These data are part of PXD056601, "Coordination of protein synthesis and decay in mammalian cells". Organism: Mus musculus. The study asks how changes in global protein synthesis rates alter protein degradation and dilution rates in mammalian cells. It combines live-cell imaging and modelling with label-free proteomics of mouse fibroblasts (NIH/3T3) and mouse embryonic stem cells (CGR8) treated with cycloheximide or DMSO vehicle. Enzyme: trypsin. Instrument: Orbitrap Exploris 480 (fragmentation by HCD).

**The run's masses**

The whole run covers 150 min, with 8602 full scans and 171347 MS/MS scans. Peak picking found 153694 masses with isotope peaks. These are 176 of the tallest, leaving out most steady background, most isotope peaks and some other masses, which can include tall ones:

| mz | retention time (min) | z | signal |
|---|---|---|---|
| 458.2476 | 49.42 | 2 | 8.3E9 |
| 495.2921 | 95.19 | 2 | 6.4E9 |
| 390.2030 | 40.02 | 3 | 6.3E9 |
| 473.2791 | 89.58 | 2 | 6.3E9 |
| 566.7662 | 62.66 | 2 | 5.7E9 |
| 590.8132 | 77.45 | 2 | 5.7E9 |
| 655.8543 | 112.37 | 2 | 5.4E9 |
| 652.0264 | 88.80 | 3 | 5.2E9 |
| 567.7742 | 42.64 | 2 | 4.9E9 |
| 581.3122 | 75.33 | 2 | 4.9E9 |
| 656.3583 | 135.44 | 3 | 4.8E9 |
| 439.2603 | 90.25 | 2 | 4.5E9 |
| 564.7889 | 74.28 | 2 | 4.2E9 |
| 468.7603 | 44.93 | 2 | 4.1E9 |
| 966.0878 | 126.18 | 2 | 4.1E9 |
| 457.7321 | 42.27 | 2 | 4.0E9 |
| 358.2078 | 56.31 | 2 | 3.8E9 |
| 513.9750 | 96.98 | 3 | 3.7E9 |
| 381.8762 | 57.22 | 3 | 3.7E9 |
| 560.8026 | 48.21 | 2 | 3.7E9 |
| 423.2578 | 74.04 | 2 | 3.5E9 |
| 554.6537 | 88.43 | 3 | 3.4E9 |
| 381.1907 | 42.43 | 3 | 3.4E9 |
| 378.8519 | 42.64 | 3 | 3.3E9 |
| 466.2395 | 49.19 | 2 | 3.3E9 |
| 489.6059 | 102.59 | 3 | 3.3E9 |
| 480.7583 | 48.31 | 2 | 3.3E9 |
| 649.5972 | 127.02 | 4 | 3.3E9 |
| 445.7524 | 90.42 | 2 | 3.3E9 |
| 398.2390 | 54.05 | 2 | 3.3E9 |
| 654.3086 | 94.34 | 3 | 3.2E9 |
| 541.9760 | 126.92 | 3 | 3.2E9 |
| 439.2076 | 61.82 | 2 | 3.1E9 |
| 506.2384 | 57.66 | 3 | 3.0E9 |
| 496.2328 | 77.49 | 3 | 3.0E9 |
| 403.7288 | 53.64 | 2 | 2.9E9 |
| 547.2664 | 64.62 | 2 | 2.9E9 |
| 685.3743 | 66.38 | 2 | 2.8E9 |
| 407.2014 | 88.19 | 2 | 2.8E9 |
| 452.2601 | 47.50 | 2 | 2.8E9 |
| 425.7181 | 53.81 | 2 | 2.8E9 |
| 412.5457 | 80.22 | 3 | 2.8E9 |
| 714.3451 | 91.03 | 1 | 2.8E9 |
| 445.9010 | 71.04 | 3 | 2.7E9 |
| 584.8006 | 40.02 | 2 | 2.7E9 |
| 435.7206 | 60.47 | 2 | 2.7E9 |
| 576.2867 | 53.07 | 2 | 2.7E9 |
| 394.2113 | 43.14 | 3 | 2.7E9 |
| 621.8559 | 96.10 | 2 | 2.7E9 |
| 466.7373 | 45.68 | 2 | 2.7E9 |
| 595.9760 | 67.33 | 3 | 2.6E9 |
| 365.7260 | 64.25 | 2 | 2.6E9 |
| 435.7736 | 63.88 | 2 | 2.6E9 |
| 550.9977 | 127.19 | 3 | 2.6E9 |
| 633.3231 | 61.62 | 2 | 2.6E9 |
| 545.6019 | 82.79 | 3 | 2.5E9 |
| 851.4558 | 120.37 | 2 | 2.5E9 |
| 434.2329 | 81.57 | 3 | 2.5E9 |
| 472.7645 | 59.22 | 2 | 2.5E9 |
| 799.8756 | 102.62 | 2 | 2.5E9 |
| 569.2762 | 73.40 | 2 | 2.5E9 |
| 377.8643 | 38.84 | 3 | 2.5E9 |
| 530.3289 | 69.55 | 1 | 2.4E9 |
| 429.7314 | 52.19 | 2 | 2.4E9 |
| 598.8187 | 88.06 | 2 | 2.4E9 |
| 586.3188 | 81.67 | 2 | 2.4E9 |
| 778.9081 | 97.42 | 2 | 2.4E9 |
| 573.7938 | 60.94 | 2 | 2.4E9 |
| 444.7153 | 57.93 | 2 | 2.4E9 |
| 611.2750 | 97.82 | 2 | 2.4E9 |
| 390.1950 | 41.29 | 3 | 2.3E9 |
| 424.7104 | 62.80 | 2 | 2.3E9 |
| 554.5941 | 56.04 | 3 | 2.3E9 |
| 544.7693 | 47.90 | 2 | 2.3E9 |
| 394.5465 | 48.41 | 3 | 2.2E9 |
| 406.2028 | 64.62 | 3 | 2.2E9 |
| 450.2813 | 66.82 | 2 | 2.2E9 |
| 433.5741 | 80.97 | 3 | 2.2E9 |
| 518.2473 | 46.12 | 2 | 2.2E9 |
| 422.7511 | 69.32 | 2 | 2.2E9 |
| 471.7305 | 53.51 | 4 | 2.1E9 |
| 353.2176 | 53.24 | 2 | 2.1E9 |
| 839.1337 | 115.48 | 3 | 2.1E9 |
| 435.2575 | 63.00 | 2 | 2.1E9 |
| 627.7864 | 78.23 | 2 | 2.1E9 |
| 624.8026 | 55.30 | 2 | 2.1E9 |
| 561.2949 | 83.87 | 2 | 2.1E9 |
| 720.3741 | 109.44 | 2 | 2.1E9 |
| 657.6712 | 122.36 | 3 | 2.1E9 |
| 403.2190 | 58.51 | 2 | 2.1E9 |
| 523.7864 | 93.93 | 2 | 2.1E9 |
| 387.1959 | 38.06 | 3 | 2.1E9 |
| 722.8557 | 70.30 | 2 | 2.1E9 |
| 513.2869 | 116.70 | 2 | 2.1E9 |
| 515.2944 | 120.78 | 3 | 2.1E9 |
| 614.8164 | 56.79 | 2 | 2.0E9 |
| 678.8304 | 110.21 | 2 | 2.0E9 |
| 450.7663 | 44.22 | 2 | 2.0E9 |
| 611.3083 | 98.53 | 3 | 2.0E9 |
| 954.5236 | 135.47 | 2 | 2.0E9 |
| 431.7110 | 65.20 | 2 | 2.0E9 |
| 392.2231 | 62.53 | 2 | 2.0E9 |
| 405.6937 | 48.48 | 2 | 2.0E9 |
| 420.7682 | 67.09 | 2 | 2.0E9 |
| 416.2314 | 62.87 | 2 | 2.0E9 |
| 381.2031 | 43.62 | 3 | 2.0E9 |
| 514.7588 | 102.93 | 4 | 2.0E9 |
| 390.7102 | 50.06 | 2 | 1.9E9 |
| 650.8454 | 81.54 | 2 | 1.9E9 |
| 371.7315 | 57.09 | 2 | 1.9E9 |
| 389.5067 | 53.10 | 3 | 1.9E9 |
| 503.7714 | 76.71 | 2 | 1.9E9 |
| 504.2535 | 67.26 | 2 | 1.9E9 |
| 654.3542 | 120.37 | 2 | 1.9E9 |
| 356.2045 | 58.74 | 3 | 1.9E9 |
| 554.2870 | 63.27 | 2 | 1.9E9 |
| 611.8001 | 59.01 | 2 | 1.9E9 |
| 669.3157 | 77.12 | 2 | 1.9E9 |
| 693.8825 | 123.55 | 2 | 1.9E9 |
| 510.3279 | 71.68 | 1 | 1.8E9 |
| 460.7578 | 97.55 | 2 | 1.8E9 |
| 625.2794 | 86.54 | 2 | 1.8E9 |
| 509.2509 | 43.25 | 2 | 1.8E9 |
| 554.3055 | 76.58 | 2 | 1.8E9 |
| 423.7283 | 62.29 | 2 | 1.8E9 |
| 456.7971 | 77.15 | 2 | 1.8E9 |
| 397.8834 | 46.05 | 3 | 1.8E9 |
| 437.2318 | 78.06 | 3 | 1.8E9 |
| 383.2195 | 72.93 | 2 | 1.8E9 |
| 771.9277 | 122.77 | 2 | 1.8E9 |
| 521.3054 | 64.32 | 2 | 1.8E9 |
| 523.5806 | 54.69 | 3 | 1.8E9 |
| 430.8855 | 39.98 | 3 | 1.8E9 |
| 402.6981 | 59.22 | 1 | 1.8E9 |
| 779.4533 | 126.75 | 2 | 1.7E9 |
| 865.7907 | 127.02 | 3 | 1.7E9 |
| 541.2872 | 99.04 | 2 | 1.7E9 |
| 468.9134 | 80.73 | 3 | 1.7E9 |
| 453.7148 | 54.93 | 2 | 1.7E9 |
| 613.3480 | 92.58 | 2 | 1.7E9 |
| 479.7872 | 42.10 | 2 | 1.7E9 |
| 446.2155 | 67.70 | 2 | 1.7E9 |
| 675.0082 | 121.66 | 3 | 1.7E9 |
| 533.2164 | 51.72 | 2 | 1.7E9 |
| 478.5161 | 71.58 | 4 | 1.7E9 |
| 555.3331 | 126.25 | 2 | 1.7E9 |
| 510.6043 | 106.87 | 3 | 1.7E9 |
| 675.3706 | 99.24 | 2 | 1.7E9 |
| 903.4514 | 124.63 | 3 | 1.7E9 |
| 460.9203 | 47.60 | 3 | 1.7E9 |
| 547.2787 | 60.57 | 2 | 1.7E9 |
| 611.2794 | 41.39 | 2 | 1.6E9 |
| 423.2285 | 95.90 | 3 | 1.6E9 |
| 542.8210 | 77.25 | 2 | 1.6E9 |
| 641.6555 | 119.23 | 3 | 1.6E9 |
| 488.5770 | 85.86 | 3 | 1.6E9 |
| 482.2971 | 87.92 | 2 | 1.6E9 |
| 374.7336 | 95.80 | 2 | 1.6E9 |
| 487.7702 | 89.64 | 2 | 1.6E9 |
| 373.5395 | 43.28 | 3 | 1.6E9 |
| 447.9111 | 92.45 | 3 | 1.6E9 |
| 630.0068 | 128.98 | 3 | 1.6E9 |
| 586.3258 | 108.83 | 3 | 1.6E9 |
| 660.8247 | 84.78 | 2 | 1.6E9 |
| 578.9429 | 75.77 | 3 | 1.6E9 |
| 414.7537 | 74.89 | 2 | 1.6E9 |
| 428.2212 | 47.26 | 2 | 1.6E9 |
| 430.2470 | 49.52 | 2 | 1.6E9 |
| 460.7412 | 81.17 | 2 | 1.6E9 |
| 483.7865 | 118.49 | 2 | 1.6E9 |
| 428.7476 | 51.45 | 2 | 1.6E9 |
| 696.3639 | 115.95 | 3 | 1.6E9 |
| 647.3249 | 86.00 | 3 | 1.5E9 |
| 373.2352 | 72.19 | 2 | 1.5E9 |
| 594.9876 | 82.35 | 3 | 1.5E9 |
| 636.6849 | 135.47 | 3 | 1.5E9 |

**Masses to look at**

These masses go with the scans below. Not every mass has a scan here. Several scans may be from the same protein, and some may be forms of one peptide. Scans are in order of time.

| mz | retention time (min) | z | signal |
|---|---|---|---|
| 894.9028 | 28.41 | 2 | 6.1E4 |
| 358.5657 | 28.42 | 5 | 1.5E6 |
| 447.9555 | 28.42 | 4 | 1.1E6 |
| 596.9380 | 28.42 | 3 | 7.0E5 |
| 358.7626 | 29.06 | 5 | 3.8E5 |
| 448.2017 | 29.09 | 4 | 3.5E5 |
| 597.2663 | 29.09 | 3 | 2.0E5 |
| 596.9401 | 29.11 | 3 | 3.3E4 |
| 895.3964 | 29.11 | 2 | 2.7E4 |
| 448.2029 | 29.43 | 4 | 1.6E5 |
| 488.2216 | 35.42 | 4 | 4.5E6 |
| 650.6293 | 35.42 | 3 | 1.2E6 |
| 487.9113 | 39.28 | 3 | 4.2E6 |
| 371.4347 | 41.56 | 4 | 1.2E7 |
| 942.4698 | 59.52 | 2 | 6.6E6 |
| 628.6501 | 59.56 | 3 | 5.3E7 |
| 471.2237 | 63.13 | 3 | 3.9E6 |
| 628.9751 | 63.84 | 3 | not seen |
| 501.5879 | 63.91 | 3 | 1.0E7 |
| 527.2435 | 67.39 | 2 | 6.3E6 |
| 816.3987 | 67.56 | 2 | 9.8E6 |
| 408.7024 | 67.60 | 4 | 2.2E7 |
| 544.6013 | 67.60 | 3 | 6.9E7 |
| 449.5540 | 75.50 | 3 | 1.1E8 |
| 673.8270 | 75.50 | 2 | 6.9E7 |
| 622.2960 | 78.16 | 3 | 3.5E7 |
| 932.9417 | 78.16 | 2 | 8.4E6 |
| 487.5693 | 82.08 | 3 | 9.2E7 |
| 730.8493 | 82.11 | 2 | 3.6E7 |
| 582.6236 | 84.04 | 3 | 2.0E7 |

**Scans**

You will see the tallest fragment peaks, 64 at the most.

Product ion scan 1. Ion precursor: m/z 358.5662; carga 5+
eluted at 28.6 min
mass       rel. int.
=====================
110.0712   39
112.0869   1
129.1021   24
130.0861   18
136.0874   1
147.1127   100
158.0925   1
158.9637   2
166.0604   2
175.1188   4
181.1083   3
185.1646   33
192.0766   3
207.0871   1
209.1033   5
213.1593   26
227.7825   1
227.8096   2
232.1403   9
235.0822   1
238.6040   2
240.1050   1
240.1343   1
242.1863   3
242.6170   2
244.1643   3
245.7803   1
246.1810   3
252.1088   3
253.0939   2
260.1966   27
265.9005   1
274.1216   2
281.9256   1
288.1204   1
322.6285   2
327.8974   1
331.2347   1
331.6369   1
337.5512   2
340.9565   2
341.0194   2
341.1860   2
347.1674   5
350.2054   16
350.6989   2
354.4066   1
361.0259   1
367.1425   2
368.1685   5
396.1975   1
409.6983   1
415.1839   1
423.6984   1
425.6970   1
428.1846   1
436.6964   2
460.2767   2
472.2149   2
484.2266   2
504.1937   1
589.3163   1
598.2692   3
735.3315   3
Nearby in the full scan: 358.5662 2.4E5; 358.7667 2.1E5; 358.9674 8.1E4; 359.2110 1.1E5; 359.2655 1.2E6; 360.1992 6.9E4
Proposed peptide: AHDNHTGLAHHNHDGR [99%]
Source protein: OTTMUSG00000019138 protein (Gm10439, Q32MH1)
Fragment assignments: 110.07 -> imm. H, 232.14 -> y2, 347.17 -> y3, 209.10 -> b2, 368.17 -> y6^2, 175.12 -> y1, 598.27 -> y5, 181.11 -> a2, 735.33 -> y6, 436.70 -> y7^2, 472.21 -> y8^2, 484.23 -> y4, 242.62 -> y4^2, 423.70 -> b8^2, 428.18 -> y7-NH3^2, 504.19 -> internal-HDNH, 112.09 -> imm. R-NH3, 158.09 -> y1-NH3, 415.18 -> b8-NH3^2, 245.78 -> y6^3, 288.12 -> b5^2

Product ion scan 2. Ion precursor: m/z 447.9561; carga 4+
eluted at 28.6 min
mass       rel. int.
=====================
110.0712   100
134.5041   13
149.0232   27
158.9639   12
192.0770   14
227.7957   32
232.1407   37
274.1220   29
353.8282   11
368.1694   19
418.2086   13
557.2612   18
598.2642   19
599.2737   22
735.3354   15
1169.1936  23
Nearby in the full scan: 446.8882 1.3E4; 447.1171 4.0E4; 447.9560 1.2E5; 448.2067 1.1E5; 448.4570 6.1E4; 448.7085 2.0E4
Same neutral mass as scan 1, in a different charge state and at about the same time. Shared peaks include that scan's y2, y5, y6 and y6^2.
Proposed peptide: AHDNHTGLAHHNHDGR [90%]
Source protein: OTTMUSG00000019138 protein (Gm10439, Q32MH1)
Fragment assignments: 110.07 -> imm. H, 232.14 -> y2, 599.27 -> y11-NH3^2, 598.26 -> y5, 368.17 -> y6^2, 557.26 -> y10^2, 735.34 -> y6

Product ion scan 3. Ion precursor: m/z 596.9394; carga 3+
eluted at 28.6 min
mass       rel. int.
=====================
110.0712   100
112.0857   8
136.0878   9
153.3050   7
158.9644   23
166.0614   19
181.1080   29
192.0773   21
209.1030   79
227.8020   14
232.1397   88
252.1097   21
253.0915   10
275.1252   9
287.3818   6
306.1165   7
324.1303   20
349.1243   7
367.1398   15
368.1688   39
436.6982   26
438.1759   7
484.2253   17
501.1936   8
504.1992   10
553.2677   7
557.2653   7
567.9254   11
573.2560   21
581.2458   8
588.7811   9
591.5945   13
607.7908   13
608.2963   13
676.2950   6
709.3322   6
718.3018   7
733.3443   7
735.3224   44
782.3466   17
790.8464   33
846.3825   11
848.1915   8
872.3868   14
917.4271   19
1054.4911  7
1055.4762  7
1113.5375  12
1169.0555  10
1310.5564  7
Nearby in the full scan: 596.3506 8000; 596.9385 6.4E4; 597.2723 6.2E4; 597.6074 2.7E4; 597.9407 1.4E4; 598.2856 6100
The same neutral mass as scan 2, in a different charge state and at about the same time. Shared peaks include that scan's y2, y6, y6^2 and y10^2.
Proposed peptide: AHDNHTGLAHHNHDGR [99%]
Source protein: OTTMUSG00000019138 protein (Gm10439, Q32MH1)
Fragment assignments: 110.07 -> imm. H, 232.14 -> y2, 209.10 -> b2, 735.32 -> y6, 368.17 -> y6^2, 790.85 -> y14^2, 181.11 -> a2, 436.70 -> y7^2, 573.26 -> y15^3, 252.11 -> internal-NH, 324.13 -> b3, 917.43 -> b9, 782.35 -> y14-NH3^2, 484.23 -> y4, 872.39 -> y7, 608.30 -> y11^2+i, 607.79 -> y11^2, 1113.54 -> y10, 846.38 -> b8, 253.09 -> internal-HD, 275.13 -> internal-HH, 581.25 -> y5-NH3, 112.09 -> imm. R-NH3, 1054.49 -> b10, 306.12 -> b3-H2O, 557.27 -> y10^2, 718.30 -> y6-NH3, 733.34 -> y13^2, 438.18 -> b4

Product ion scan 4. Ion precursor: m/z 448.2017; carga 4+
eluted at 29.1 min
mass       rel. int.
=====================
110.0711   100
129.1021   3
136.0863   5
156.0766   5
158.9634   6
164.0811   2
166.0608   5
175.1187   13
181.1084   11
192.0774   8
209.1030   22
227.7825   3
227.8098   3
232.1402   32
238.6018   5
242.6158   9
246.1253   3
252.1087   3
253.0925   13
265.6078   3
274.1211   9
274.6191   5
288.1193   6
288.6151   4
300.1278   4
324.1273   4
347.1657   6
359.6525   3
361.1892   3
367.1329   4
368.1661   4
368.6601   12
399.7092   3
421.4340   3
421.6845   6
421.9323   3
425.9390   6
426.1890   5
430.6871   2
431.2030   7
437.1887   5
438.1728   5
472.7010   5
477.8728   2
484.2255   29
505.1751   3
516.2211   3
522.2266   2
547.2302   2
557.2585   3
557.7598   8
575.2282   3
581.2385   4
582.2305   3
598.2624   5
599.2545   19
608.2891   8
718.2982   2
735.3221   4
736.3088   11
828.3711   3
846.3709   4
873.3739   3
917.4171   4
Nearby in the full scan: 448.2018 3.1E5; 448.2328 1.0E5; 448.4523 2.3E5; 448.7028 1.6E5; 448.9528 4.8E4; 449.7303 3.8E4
Compared with scan 3, the neutral mass is about 0.98 Da heavier. The peaks in common include that scan's b2, b3, b4, b8, b9, y2 and y4. Shifted by that mass, divided by the ion's charge: scan 3's y6 to 736.31, y6^2 to 368.66, y7 to 873.37, y7^2 to 437.19, y10^2 to 557.76.
Proposed peptide: AHDNHTGLAHHN(deam)HDGR [99%]
Source protein: OTTMUSG00000019138 protein (Gm10439, Q32MH1)
Fragment assignments: 110.07 -> imm. H, 232.14 -> y2, 484.23 -> y4, 209.10 -> b2, 599.25 -> y5, 175.12 -> y1, 253.09 -> internal-HD, 368.66 -> y6^2, 181.11 -> a2, 736.31 -> y6, 242.62 -> y4^2, 557.76 -> y10^2, 608.29 -> y11^2, 347.17 -> y3, 288.12 -> b5^2, 472.70 -> y8^2, 437.19 -> y7^2, 438.17 -> b4, 917.42 -> b9, 367.13 -> internal-HDN, 846.37 -> b8, 300.13 -> y5^2, 581.24 -> y5-H2O, 324.13 -> b3, 252.11 -> internal-NH, 359.65 -> y6-H2O^2, 575.23 -> b5, 828.37 -> b8-H2O, 873.37 -> y7, 582.23 -> y5-NH3, 505.18 -> internal-HN(deam)HD, 718.30 -> y6-H2O

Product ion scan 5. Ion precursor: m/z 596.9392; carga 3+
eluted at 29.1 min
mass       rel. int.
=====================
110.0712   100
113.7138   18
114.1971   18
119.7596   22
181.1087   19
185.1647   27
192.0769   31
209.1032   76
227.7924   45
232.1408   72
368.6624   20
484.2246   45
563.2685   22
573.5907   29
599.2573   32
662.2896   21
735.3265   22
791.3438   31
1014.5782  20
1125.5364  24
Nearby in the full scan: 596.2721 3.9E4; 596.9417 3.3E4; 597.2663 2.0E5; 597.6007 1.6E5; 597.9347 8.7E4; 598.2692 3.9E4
Same precursor as scan 3. Shared peaks include scan 3's b2, y2, y4 and y6.
Proposed peptide: AHDNHTGLAHHNHDGR [90%]
Source protein: OTTMUSG00000019138 protein (Gm10439, Q32MH1)
Fragment assignments: 110.07 -> imm. H, 209.10 -> b2, 232.14 -> y2, 484.22 -> y4, 735.33 -> y6, 181.11 -> a2

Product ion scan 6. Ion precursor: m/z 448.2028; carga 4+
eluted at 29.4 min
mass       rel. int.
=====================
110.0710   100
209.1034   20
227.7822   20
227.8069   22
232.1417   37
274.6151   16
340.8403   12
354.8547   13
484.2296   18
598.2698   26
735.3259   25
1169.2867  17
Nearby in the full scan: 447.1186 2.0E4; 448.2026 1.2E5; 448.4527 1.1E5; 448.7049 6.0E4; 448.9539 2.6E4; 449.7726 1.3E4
Same precursor as scan 4 and at about the same time. A modification may sit on another residue here, which would move the fragments between the two sites. The peaks in common include scan 4's b2, y2 and y4.
Proposed peptide: AHDN(deam)HTGLAHHNHDGR [65%]; else AHDNHTGLAHHNHDGR as its M+1 isotope [20%]
Source protein: OTTMUSG00000019138 protein (Gm10439, Q32MH1)
Fragment assignments, taking the likeliest candidate: 110.07 -> imm. H, 232.14 -> y2, 598.27 -> y5, 735.33 -> y6, 209.10 -> b2, 484.23 -> y4

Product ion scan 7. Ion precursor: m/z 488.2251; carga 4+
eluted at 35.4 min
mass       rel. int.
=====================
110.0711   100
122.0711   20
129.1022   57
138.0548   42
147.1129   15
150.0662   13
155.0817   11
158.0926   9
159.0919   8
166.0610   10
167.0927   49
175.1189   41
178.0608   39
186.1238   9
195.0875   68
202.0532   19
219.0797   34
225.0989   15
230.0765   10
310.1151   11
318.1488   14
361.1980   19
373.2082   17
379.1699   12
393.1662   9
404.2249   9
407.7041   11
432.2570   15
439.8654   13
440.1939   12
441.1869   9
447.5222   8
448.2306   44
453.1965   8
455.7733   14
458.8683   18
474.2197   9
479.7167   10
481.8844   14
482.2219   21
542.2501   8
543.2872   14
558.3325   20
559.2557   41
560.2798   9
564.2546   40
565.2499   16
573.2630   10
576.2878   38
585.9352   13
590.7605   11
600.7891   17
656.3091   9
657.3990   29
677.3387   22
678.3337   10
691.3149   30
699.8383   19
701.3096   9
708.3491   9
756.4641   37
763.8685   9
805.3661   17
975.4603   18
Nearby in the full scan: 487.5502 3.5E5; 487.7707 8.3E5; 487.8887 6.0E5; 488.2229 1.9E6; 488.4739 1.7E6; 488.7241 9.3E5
Proposed peptide: GHDNQSRRGHNDQSWR [99%]
Source protein: OTTMUSG00000019138 protein (Gm10439, Q32MH1)
Fragment assignments: 110.07 -> imm. H, 195.09 -> b2, 167.09 -> a2, 448.23 -> y3, 175.12 -> y1, 559.26 -> y4-NH3, 576.29 -> y4, 691.31 -> y5, 361.20 -> y2, 699.84 -> y11^2, 458.87 -> b12^3, 805.37 -> y6, 585.94 -> y14^3, 310.12 -> b3, 573.26 -> b10^2, 230.08 -> internal-DN, 763.87 -> y12^2, 158.09 -> y1-NH3, 159.09 -> imm. W

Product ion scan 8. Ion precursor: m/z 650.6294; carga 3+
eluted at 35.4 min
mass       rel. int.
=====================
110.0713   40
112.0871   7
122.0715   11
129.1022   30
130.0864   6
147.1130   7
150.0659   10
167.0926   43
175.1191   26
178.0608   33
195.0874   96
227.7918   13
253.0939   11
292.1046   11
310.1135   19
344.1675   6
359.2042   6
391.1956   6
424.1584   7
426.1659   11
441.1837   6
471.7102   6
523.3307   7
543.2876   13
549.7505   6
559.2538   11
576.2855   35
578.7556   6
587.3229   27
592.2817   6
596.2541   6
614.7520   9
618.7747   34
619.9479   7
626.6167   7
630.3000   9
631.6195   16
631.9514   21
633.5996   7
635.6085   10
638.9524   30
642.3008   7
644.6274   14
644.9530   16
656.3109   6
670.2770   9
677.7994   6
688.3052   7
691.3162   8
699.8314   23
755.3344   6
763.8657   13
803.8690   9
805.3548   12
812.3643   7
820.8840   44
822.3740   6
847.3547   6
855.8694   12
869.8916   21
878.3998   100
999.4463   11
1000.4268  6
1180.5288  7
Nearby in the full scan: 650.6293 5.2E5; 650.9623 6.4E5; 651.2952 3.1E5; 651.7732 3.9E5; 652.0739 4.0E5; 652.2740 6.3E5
Same neutral mass as scan 7, in a different charge state and at about the same time. The peaks in common include that scan's b2, b3, y1, y4, y5, y6, y11^2 and y12^2.
Proposed peptide: GHDNQSRRGHNDQSWR [99%]
Source protein: OTTMUSG00000019138 protein (Gm10439, Q32MH1)
Fragment assignments: 878.40 -> y14^2, 195.09 -> b2, 820.88 -> y13^2, 167.09 -> a2, 110.07 -> imm. H, 576.29 -> y4, 175.12 -> y1, 699.83 -> y11^2, 631.95 -> y15^3+i, 869.89 -> y14-NH3^2, 310.11 -> b3, 644.95 -> precursor-NH3^3, 631.62 -> y15^3, 644.63 -> precursor-H2O^3, 763.87 -> y12^2, 805.35 -> y6, 292.10 -> b3-H2O, 999.45 -> y8, 559.25 -> y4-NH3, 253.09 -> internal-HD, 630.30 -> b11^2, 691.32 -> y5, 812.36 -> y13-NH3^2, 424.16 -> b4, 112.09 -> imm. R-NH3, 471.71 -> y7^2, 344.17 -> y2-NH3

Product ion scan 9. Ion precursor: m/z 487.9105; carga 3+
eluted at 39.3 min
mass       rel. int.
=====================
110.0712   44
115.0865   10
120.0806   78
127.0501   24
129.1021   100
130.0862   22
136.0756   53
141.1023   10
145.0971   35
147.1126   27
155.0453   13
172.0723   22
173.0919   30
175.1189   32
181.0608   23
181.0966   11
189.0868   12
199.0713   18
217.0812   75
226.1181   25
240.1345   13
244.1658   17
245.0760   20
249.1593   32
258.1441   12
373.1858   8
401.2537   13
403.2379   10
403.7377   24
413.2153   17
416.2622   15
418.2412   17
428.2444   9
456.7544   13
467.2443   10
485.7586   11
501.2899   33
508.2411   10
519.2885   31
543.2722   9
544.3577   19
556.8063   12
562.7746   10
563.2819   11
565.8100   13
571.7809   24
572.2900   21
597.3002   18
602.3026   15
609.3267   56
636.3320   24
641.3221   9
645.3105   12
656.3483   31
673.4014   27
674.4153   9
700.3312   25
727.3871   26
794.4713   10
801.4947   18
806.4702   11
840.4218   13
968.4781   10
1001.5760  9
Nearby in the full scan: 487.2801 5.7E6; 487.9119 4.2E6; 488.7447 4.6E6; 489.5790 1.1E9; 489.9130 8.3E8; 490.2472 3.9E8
Proposed peptide: DESEAEKEKLQR [99%]
Source protein: Protein RCC2 (Rcc2, Q8BK67)
Fragment assignments: 217.08 -> a2, 609.33 -> y10^2, 501.29 -> y8^2, 175.12 -> y1, 673.40 -> y5, 245.08 -> b2, 544.36 -> y4, 801.49 -> y6, 416.26 -> y3, 565.81 -> y9^2, 401.25 -> y6^2, 556.81 -> y9-H2O^2, 1001.58 -> y8
Apparently also in the isolation window: GNFGDDKAHTGSVR (3+, m/z 487.57): 172.07 -> b2, 418.24 -> y4, 519.29 -> y5, 656.35 -> y6, 727.39 -> y7

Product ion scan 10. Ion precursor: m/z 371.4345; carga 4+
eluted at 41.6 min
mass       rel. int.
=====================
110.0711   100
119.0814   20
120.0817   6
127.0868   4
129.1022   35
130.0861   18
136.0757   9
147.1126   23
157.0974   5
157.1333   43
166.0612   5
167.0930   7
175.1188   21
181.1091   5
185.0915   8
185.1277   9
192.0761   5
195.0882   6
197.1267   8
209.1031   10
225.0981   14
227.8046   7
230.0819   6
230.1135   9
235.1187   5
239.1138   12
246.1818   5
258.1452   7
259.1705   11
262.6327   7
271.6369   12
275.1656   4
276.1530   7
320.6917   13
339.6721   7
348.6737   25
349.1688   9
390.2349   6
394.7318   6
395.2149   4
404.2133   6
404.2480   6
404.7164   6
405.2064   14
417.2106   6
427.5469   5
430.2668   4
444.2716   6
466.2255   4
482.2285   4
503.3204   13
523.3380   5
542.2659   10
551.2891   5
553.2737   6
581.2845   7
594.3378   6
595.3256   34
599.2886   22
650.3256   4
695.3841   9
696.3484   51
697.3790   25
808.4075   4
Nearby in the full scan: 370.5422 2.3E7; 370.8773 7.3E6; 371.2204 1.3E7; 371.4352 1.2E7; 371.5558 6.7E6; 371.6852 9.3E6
Proposed peptide: PSHSGIAHPGHTER [99%]
Source protein: OTTMUSG00000019138 protein (Gm10439, Q32MH1)
Fragment assignments: 110.07 -> imm. H, 696.35 -> y6, 348.67 -> y6^2, 599.29 -> y5, 175.12 -> y1, 405.21 -> y3, 271.64 -> y4^2, 542.27 -> y4, 185.09 -> b2, 258.15 -> internal-SGI, 339.67 -> y6-H2O^2, 262.63 -> y4-H2O^2, 581.28 -> y11^2, 157.10 -> a2, 650.33 -> b7

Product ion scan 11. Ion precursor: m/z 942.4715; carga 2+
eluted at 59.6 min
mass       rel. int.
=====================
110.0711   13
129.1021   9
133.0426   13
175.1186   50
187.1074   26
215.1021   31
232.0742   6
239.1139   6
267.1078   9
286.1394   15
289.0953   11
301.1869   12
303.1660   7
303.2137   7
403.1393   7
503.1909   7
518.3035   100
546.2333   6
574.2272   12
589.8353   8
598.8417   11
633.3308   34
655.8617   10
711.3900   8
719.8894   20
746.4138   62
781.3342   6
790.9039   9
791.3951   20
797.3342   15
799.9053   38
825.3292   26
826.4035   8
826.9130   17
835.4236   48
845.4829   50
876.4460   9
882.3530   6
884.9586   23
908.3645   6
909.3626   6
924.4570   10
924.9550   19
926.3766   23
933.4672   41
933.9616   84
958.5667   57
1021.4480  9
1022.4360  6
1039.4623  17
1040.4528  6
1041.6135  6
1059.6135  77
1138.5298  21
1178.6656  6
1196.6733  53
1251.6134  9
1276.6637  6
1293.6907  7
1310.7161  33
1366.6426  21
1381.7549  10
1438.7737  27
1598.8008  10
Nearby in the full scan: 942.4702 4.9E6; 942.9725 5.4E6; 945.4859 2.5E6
Proposed peptide: DVAC(cam)GANHTLVLDSQKR [99%]
Source protein: Protein RCC2 (Rcc2, Q8BK67)
Fragment assignments: 518.30 -> y4, 933.96 -> precursor-NH3^2, 1059.61 -> y9, 746.41 -> y6, 958.57 -> y8, 1196.67 -> y10, 845.48 -> y7, 175.12 -> y1, 835.42 -> y15^2, 933.47 -> precursor-H2O^2, 799.91 -> y14^2, 633.33 -> y5, 1310.72 -> y11, 215.10 -> b2, 1438.77 -> y13, 187.11 -> a2, 825.33 -> b8, 926.38 -> b9, 884.96 -> y16^2, 1366.64 -> b13, 1138.53 -> b11, 719.89 -> y13^2, 791.40 -> y14-NH3^2, 1039.46 -> b10, 826.91 -> y15-NH3^2, 286.14 -> b3, 797.33 -> a8, 110.07 -> imm. H, 133.04 -> imm. C(cam), 574.23 -> b6, 289.10 -> internal-AC(cam)G, 598.84 -> y10^2, 1381.75 -> y12, 655.86 -> y11^2, 1598.80 -> y14, 1021.45 -> b10-H2O, 790.90 -> y14-H2O^2, 1251.61 -> b12, 876.45 -> y16-NH3^2, 589.84 -> y10-H2O^2, 403.14 -> internal-C(cam)GAN, 503.19 -> b5, 303.21 -> y2, 1293.69 -> y11-NH3, 239.11 -> internal-HT, 1022.44 -> b10-NH3, 232.07 -> internal-AC(cam), 909.36 -> b9-H2O+i, 908.36 -> b9-H2O, 546.23 -> a6, 1178.67 -> y10-H2O, 1041.61 -> y9-H2O

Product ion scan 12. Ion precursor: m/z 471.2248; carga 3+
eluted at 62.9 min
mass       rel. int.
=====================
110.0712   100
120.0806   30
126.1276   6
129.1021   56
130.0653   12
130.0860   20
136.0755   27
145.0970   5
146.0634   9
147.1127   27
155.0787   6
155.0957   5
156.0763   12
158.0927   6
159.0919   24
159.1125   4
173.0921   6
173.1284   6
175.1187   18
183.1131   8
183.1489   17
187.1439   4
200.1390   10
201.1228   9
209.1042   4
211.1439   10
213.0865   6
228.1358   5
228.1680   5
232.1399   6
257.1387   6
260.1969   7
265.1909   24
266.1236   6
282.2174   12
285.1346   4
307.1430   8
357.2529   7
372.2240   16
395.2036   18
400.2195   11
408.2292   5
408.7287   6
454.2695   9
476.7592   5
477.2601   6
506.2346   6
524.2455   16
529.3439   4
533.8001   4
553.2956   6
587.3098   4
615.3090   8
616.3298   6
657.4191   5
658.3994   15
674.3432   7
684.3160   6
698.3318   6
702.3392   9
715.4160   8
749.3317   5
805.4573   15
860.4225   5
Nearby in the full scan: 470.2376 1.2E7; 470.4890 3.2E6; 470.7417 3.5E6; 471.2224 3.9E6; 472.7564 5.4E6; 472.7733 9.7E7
Proposed peptide: SLREESWEYGR [99%]
Source protein: Putative RNA-binding protein Luc7-like 1 (Luc7l, Q9CYI4)
Fragment assignments: 136.08 -> imm. Y, 159.09 -> imm. W, 175.12 -> y1, 395.20 -> y3, 524.25 -> y4, 702.34 -> b6, 201.12 -> b2, 183.11 -> b2-H2O, 615.31 -> b5, 674.34 -> a6, 158.09 -> y1-NH3, 173.13 -> a2, 232.14 -> y2, 506.23 -> y4-H2O, 587.31 -> a5

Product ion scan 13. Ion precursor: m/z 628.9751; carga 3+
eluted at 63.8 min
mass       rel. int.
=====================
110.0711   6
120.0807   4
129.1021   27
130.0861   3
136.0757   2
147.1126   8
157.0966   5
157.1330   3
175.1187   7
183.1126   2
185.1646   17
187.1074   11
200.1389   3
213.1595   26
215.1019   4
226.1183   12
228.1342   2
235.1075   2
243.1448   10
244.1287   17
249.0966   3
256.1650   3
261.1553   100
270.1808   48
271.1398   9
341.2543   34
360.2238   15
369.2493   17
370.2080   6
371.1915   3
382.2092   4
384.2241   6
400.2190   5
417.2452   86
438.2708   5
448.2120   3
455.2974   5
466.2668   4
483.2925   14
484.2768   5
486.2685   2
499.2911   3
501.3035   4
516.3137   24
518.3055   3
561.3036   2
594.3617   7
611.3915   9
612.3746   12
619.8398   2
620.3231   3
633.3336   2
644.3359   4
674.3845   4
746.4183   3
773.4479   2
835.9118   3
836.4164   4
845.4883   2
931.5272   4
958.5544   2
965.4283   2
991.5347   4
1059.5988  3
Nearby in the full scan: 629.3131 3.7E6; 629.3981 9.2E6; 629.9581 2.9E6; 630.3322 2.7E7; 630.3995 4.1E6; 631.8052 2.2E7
Compared with scan 11, the neutral mass is about 0.98 Da heavier. Recurring here: that scan's b2, y1, y4, y5, y6, y7, y8 and y9. Moved by the same mass, divided by the ion's charge: scan 11's y15^2 to 835.91.
Proposed peptide: DVAC(cam)GAN(deam)HTLVLDSQKR [75%]
Source protein: Protein RCC2 (Rcc2, Q8BK67), if the peptide is right
Fragment assignments: 187.11 -> a2, 175.12 -> y1, 110.07 -> imm. H, 215.10 -> b2, 836.42 -> y15^2+i, 1059.60 -> y9, 835.91 -> y15^2, 518.31 -> y4, 746.42 -> y6, 845.49 -> y7, 958.55 -> y8, 633.33 -> y5

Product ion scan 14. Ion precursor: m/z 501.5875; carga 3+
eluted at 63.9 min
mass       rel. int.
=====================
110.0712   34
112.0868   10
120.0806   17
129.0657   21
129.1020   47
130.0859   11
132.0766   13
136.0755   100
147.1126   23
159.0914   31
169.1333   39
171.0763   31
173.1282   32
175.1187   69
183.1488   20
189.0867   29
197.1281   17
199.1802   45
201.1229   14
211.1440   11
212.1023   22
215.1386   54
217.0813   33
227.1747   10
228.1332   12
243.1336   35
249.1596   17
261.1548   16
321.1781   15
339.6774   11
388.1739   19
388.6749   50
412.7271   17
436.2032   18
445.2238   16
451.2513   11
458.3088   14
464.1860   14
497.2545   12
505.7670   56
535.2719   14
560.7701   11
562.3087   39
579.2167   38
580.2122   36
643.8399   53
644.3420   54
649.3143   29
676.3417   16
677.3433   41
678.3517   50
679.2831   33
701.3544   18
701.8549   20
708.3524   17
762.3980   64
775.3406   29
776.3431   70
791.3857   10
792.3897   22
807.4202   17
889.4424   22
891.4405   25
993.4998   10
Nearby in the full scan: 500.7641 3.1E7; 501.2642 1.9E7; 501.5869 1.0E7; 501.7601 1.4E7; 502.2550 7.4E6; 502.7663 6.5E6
Proposed peptide: TDYLWVQEHRR [99%]
Source protein: OTTMUSG00000019138 protein (Gm10439, Q32MH1)
Fragment assignments: 136.08 -> imm. Y, 175.12 -> y1, 505.77 -> y7^2, 644.34 -> y9^2+i, 643.84 -> y9^2, 562.31 -> y8^2, 110.07 -> imm. H, 217.08 -> b2, 159.09 -> imm. W, 189.09 -> a2, 701.85 -> y10^2+i, 701.35 -> y10^2, 708.35 -> y5-NH3, 807.42 -> y6-NH3, 412.73 -> y6^2, 497.25 -> y7-NH3^2, 451.25 -> y3-NH3, 112.09 -> imm. R-NH3, 993.50 -> y7-NH3

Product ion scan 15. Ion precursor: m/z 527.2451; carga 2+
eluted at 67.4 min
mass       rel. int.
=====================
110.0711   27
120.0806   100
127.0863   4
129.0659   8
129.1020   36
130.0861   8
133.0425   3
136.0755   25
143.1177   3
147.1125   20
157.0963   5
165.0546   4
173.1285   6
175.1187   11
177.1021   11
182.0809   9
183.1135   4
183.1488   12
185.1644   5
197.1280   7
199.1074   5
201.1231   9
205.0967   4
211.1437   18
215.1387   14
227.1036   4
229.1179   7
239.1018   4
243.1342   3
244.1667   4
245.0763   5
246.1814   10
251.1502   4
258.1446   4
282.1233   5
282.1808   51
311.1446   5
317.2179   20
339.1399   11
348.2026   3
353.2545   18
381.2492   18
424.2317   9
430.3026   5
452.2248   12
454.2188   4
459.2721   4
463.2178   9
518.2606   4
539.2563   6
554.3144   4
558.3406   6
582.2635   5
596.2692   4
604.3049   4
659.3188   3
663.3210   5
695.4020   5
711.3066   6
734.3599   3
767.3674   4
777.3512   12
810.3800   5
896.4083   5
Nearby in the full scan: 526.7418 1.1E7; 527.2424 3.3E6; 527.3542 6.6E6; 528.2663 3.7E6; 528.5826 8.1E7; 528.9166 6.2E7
Proposed peptide: KEAEEEYR [90%]
Source protein: Putative RNA-binding protein Luc7-like 1 (Luc7l, Q9CYI4)
Fragment assignments: 136.08 -> imm. Y, 175.12 -> y1, 596.27 -> y4, 258.14 -> b2

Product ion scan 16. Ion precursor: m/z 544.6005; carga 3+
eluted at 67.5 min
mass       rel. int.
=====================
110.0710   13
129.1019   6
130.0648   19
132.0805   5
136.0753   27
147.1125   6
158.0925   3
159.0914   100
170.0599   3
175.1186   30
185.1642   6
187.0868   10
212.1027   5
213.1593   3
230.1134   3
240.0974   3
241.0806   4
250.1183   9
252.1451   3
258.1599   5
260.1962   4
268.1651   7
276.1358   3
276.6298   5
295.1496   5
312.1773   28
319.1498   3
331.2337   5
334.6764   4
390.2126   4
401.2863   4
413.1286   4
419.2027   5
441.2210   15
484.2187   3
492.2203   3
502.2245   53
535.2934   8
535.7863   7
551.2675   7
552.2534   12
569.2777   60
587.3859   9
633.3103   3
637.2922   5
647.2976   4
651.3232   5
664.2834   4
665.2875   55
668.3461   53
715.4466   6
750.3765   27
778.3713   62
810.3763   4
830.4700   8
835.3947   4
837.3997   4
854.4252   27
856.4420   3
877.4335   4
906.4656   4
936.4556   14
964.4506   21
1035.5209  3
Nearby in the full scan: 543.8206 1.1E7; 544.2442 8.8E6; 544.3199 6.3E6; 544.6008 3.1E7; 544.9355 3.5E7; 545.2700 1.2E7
Proposed peptide: ERTDYLWVQEHR [99%]
Source protein: OTTMUSG00000019138 protein (Gm10439, Q32MH1)
Fragment assignments: 159.09 -> imm. W, 778.37 -> b6, 569.28 -> y4, 665.29 -> b5, 502.22 -> b4, 668.35 -> y5, 175.12 -> y1, 312.18 -> y2, 750.38 -> a6, 854.43 -> y6, 136.08 -> imm. Y, 964.45 -> b7, 441.22 -> y3, 936.46 -> a7, 110.07 -> imm. H, 552.25 -> y4-NH3, 551.27 -> y4-H2O, 276.63 -> y4-NH3^2, 651.32 -> y5-NH3, 419.20 -> y6-NH3^2, 295.15 -> y2-NH3, 637.29 -> a5, 837.40 -> y6-NH3, 334.68 -> y5^2, 484.22 -> b4-H2O, 276.14 -> y4-H2O^2, 158.09 -> y1-NH3

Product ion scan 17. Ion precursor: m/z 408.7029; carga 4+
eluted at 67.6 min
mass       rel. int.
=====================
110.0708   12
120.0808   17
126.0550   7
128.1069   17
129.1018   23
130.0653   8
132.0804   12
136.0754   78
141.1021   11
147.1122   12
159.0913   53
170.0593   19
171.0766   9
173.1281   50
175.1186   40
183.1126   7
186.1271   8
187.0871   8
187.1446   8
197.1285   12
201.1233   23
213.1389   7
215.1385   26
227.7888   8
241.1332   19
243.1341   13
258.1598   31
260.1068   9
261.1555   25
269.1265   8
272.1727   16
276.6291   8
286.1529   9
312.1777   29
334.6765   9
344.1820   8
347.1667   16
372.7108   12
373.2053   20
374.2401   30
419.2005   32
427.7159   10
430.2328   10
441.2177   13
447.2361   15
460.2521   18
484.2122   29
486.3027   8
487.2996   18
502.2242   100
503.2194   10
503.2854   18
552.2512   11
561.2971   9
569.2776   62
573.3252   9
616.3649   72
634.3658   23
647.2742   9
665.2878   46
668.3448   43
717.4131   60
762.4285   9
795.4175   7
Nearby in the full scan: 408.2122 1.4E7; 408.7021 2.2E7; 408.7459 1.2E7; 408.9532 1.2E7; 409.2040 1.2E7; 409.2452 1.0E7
The same neutral mass as scan 16, in a different charge state and at about the same time. Recurring here: that scan's b4, b5, y1, y2, y3, y4, y5 and y5^2.
Proposed peptide: ERTDYLWVQEHR [99%]
Source protein: OTTMUSG00000019138 protein (Gm10439, Q32MH1)
Fragment assignments: 502.22 -> b4, 136.08 -> imm. Y, 569.28 -> y4, 159.09 -> imm. W, 665.29 -> b5, 668.34 -> y5, 175.12 -> y1, 419.20 -> y6-NH3^2, 484.21 -> b4-H2O, 312.18 -> y2, 441.22 -> y3, 110.07 -> imm. H, 552.25 -> y4-NH3, 427.72 -> y6^2, 334.68 -> y5^2, 647.27 -> b5-H2O, 286.15 -> b2, 269.13 -> b2-NH3, 276.63 -> y4-NH3^2

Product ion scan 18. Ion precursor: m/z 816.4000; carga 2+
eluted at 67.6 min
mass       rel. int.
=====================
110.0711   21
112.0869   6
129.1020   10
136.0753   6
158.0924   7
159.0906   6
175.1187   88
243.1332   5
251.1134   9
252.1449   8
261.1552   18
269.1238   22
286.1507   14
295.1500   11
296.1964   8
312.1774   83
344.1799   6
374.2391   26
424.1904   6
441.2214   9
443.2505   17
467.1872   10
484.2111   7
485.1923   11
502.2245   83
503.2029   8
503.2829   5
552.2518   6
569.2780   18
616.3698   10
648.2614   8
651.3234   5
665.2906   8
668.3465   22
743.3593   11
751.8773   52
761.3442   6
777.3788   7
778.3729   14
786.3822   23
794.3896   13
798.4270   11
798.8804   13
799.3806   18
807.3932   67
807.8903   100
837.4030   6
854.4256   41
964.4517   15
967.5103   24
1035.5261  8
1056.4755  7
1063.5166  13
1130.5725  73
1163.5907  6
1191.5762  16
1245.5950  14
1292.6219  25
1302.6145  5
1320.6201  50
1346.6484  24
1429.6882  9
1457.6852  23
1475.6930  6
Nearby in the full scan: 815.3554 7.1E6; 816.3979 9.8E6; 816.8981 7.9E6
Same neutral mass as scan 17, in a different charge state and at about the same time. Recurring here: that scan's b2, b4, b5, y1, y2, y3, y4 and y5.
Proposed peptide: ERTDYLWVQEHR [99%]
Source protein: OTTMUSG00000019138 protein (Gm10439, Q32MH1)
Fragment assignments: 807.89 -> precursor-NH3^2, 175.12 -> y1, 312.18 -> y2, 502.22 -> b4, 1130.57 -> y8, 807.39 -> precursor-H2O^2, 751.88 -> y11^2, 1320.62 -> b10, 854.43 -> y6, 1292.62 -> a10, 967.51 -> y7, 1346.65 -> y10, 1457.69 -> b11, 668.35 -> y5, 269.12 -> b2-NH3, 110.07 -> imm. H, 569.28 -> y4, 1191.58 -> b9, 964.45 -> b7, 778.37 -> b6, 286.15 -> b2, 1245.60 -> y9, 1063.52 -> b8, 743.36 -> y11-NH3^2, 295.15 -> y2-NH3, 441.22 -> y3, 1429.69 -> a11, 665.29 -> b5, 648.26 -> b5-NH3, 1035.53 -> a8, 158.09 -> y1-NH3, 484.21 -> b4-H2O, 552.25 -> y4-NH3, 424.19 -> y3-NH3, 136.08 -> imm. Y, 761.34 -> b6-NH3, 112.09 -> imm. R-NH3, 837.40 -> y6-NH3, 1163.59 -> a9, 159.09 -> imm. W, 651.32 -> y5-NH3, 1302.61 -> b10-H2O

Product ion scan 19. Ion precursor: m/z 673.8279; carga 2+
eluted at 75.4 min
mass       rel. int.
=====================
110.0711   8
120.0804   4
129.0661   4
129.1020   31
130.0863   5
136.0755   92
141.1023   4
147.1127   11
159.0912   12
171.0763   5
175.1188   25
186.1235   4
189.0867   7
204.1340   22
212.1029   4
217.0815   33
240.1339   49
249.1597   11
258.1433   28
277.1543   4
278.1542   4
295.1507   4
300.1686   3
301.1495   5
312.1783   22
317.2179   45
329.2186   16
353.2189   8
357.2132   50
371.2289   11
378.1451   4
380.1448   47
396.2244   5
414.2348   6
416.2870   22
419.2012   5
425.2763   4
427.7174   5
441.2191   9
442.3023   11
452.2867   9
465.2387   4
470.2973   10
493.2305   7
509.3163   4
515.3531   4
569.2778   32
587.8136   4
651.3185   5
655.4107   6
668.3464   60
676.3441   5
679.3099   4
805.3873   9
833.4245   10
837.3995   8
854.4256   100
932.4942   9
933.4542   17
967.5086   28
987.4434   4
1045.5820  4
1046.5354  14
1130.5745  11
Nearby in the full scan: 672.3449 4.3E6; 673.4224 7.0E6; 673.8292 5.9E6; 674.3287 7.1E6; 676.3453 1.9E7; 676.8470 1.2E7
Relative to scan 14, this peptide measures about 156.10 Da lighter. Recurring here: that scan's b2 and y1. Moved by the same mass, divided by the ion's charge: that scan's y7^2 to 427.72 (y6^2 here).
Proposed peptide: TDYLWVQEHR [99%]
Source protein: OTTMUSG00000019138 protein (Gm10439, Q32MH1)
Fragment assignments: 854.43 -> y6, 136.08 -> imm. Y, 668.35 -> y5, 380.14 -> b3, 217.08 -> b2, 569.28 -> y4, 967.51 -> y7, 175.12 -> y1, 312.18 -> y2, 159.09 -> imm. W, 249.16 -> internal-YL-CO, 1130.57 -> y8, 441.22 -> y3, 110.07 -> imm. H, 837.40 -> y6-NH3, 493.23 -> b4, 189.09 -> a2, 427.72 -> y6^2, 651.32 -> y5-NH3, 419.20 -> y6-NH3^2, 679.31 -> b5, 295.15 -> y2-NH3, 277.15 -> internal-YL, 300.17 -> internal-LW

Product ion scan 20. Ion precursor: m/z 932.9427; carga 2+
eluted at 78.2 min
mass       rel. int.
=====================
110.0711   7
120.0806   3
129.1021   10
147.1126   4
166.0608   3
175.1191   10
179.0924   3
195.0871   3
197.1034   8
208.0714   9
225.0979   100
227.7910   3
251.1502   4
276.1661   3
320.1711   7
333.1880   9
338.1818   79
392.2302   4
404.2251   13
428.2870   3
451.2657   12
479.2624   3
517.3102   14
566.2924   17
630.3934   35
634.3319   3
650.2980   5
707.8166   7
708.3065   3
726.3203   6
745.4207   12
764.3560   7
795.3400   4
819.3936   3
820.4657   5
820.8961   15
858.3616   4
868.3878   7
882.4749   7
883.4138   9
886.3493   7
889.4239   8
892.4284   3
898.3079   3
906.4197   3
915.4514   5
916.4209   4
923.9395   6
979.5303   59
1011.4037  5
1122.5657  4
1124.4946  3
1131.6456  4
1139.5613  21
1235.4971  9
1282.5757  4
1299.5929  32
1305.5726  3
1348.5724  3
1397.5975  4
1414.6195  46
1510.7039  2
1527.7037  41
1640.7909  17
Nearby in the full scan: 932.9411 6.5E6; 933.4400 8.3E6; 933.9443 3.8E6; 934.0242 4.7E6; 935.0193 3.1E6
Proposed peptide: SHLLDC(cam)C(cam)PHDILAGTR [99%]
Source protein: Putative RNA-binding protein Luc7-like 1 (Luc7l, Q9CYI4)
Fragment assignments: 225.10 -> b2, 338.18 -> b3, 979.53 -> y9, 1414.62 -> y12, 1527.70 -> y13, 630.39 -> y6, 1299.59 -> y11, 1139.56 -> y10, 566.29 -> b5, 1640.79 -> y14, 820.90 -> y14^2, 517.31 -> y5, 404.23 -> y4, 745.42 -> y7, 451.27 -> b4, 175.12 -> y1, 333.19 -> y3, 1235.50 -> b10, 197.10 -> a2, 889.42 -> y15^2, 764.36 -> y13^2, 110.07 -> imm. H, 886.35 -> b7, 320.17 -> b3-H2O, 882.47 -> y8, 707.82 -> y12^2, 923.94 -> precursor-H2O^2, 726.32 -> b6, 650.30 -> y11^2, 858.36 -> a7, 1282.58 -> y11-NH3, 251.15 -> internal-HL, 1397.60 -> y12-NH3, 708.31 -> b6-H2O, 1348.57 -> b11, 479.26 -> internal-HLLD, 276.17 -> y2

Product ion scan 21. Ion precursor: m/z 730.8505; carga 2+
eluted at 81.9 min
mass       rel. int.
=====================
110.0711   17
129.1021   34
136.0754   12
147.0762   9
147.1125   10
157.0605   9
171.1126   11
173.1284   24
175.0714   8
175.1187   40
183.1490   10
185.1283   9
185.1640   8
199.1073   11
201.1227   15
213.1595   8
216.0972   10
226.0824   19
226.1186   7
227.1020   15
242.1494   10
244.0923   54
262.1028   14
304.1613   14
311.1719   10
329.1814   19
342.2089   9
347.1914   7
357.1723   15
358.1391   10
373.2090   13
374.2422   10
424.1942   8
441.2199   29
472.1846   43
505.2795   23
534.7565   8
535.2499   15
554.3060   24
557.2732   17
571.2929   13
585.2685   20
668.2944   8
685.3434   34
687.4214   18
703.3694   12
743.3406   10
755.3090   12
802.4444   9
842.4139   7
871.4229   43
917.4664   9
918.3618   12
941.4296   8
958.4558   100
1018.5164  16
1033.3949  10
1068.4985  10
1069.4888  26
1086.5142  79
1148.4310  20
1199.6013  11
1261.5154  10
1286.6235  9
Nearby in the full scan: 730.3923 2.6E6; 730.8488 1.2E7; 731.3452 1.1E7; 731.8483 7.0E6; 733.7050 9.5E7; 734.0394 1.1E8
Proposed peptide: SSSIQSWMLHER [99%]
Source protein: OTTMUSG00000019138 protein (Gm10439, Q32MH1)
Fragment assignments: 958.46 -> y7, 1086.51 -> y8, 244.09 -> b3-H2O, 871.42 -> y6, 175.12 -> y1, 685.34 -> y5, 441.22 -> y3, 1069.49 -> y8-NH3, 554.31 -> y4, 173.13 -> internal-SI-CO, 329.18 -> internal-SIQ, 110.07 -> imm. H, 357.17 -> b4-H2O, 201.12 -> internal-SI, 535.25 -> y8-NH3^2, 304.16 -> y2, 262.10 -> b3, 1199.60 -> y9, 311.17 -> internal-SIQ-H2O, 242.15 -> internal-IQ, 216.10 -> internal-QS, 1068.50 -> y8-H2O, 147.08 -> a2, 157.06 -> b2-H2O, 1286.62 -> y10, 175.07 -> b2, 534.76 -> y8-H2O^2, 424.19 -> y3-NH3, 941.43 -> y7-NH3

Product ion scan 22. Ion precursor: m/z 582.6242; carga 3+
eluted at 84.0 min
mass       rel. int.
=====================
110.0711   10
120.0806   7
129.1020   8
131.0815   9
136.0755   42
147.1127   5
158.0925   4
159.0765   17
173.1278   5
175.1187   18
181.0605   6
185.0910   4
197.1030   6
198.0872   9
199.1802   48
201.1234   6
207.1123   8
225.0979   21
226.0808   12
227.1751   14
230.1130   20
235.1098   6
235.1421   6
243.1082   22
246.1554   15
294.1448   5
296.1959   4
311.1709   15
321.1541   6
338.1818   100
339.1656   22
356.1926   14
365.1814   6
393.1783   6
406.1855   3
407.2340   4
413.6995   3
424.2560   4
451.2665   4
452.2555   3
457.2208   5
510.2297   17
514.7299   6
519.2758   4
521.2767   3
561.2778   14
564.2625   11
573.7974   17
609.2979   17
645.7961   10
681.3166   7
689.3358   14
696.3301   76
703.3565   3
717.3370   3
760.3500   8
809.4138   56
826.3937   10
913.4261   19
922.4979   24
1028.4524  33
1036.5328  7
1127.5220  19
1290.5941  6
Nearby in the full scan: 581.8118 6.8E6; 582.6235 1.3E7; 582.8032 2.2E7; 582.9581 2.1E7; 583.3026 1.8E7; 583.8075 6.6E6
Proposed peptide: no peptide assigned
A peptide near this m/z would explain some peaks: QNLLSVGDYR (2+, m/z 582.80): 175.12 -> y1, 243.11 -> b2, 338.18 -> y2, 356.19 -> b3, 510.23 -> y4, 609.30 -> y5, 696.33 -> y6, 809.41 -> y7, 922.50 -> y8

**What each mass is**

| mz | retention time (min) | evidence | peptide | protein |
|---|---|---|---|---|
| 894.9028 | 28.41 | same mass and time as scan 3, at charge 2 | AHDNHTGLAHHNHDGR | OTTMUSG00000019138 protein (Q32MH1) |
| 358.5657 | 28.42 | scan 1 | AHDNHTGLAHHNHDGR | OTTMUSG00000019138 protein (Q32MH1) |
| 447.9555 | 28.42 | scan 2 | AHDNHTGLAHHNHDGR | OTTMUSG00000019138 protein (Q32MH1) |
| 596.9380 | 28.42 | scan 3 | AHDNHTGLAHHNHDGR | OTTMUSG00000019138 protein (Q32MH1) |
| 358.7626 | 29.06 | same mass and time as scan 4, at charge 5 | AHDNHTGLAHHN(deam)HDGR | OTTMUSG00000019138 protein (Q32MH1) |
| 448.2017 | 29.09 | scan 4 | AHDNHTGLAHHN(deam)HDGR | OTTMUSG00000019138 protein (Q32MH1) |
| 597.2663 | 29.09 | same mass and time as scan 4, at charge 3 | AHDNHTGLAHHN(deam)HDGR | OTTMUSG00000019138 protein (Q32MH1) |
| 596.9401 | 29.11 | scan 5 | AHDNHTGLAHHNHDGR | OTTMUSG00000019138 protein (Q32MH1) |
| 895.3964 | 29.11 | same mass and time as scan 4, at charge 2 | AHDNHTGLAHHN(deam)HDGR | OTTMUSG00000019138 protein (Q32MH1) |
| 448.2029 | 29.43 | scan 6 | AHDN(deam)HTGLAHHNHDGR (uncertain) | OTTMUSG00000019138 protein (Q32MH1) |
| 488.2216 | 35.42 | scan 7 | GHDNQSRRGHNDQSWR | OTTMUSG00000019138 protein (Q32MH1) |
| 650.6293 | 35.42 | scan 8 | GHDNQSRRGHNDQSWR | OTTMUSG00000019138 protein (Q32MH1) |
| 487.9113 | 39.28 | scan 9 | DESEAEKEKLQR | Rcc2 |
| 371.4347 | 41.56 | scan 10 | PSHSGIAHPGHTER | OTTMUSG00000019138 protein (Q32MH1) |
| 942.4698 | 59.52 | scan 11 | DVAC(cam)GANHTLVLDSQKR | Rcc2 |
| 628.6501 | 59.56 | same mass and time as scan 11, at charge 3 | DVAC(cam)GANHTLVLDSQKR | Rcc2 |
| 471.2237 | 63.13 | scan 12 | SLREESWEYGR | Luc7l |
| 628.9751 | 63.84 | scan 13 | DVAC(cam)GAN(deam)HTLVLDSQKR (uncertain) | Rcc2, if the peptide is right |
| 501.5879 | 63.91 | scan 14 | TDYLWVQEHRR | OTTMUSG00000019138 protein (Q32MH1) |
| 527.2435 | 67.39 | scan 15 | KEAEEEYR | Luc7l |
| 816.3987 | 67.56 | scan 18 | ERTDYLWVQEHR | OTTMUSG00000019138 protein (Q32MH1) |
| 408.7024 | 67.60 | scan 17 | ERTDYLWVQEHR | OTTMUSG00000019138 protein (Q32MH1) |
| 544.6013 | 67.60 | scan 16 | ERTDYLWVQEHR | OTTMUSG00000019138 protein (Q32MH1) |
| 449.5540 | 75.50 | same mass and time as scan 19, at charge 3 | TDYLWVQEHR | OTTMUSG00000019138 protein (Q32MH1) |
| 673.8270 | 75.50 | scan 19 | TDYLWVQEHR | OTTMUSG00000019138 protein (Q32MH1) |
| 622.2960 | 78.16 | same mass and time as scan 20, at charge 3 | SHLLDC(cam)C(cam)PHDILAGTR | Luc7l |
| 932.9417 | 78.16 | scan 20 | SHLLDC(cam)C(cam)PHDILAGTR | Luc7l |
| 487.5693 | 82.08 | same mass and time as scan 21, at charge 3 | SSSIQSWMLHER | OTTMUSG00000019138 protein (Q32MH1) |
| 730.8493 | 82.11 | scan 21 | SSSIQSWMLHER | OTTMUSG00000019138 protein (Q32MH1) |
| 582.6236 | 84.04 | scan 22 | unknown | - |

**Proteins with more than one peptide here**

- Scans 1, 2, 3, 4, 5, 6, 7, 8, 10, 14, 16, 17, 18, 19 and 21: 7 peptides of OTTMUSG00000019138 protein (Gm10439, Q32MH1). These scans cover residues 216-229, 238-253, 309-324, 341-352 and 384-396 of its 433 residues.
- Scans 9 and 11: 2 peptides of Protein RCC2 (Rcc2, Q8BK67). These scans cover residues 332-348 and 500-511 of its 520 residues. Scan 13 may belong here too.
- Scans 12, 15 and 20: 3 peptides of Putative RNA-binding protein Luc7-like 1 (Luc7l, Q9CYI4). These scans cover residues 38-53, 167-174 and 331-341 of its 371 residues.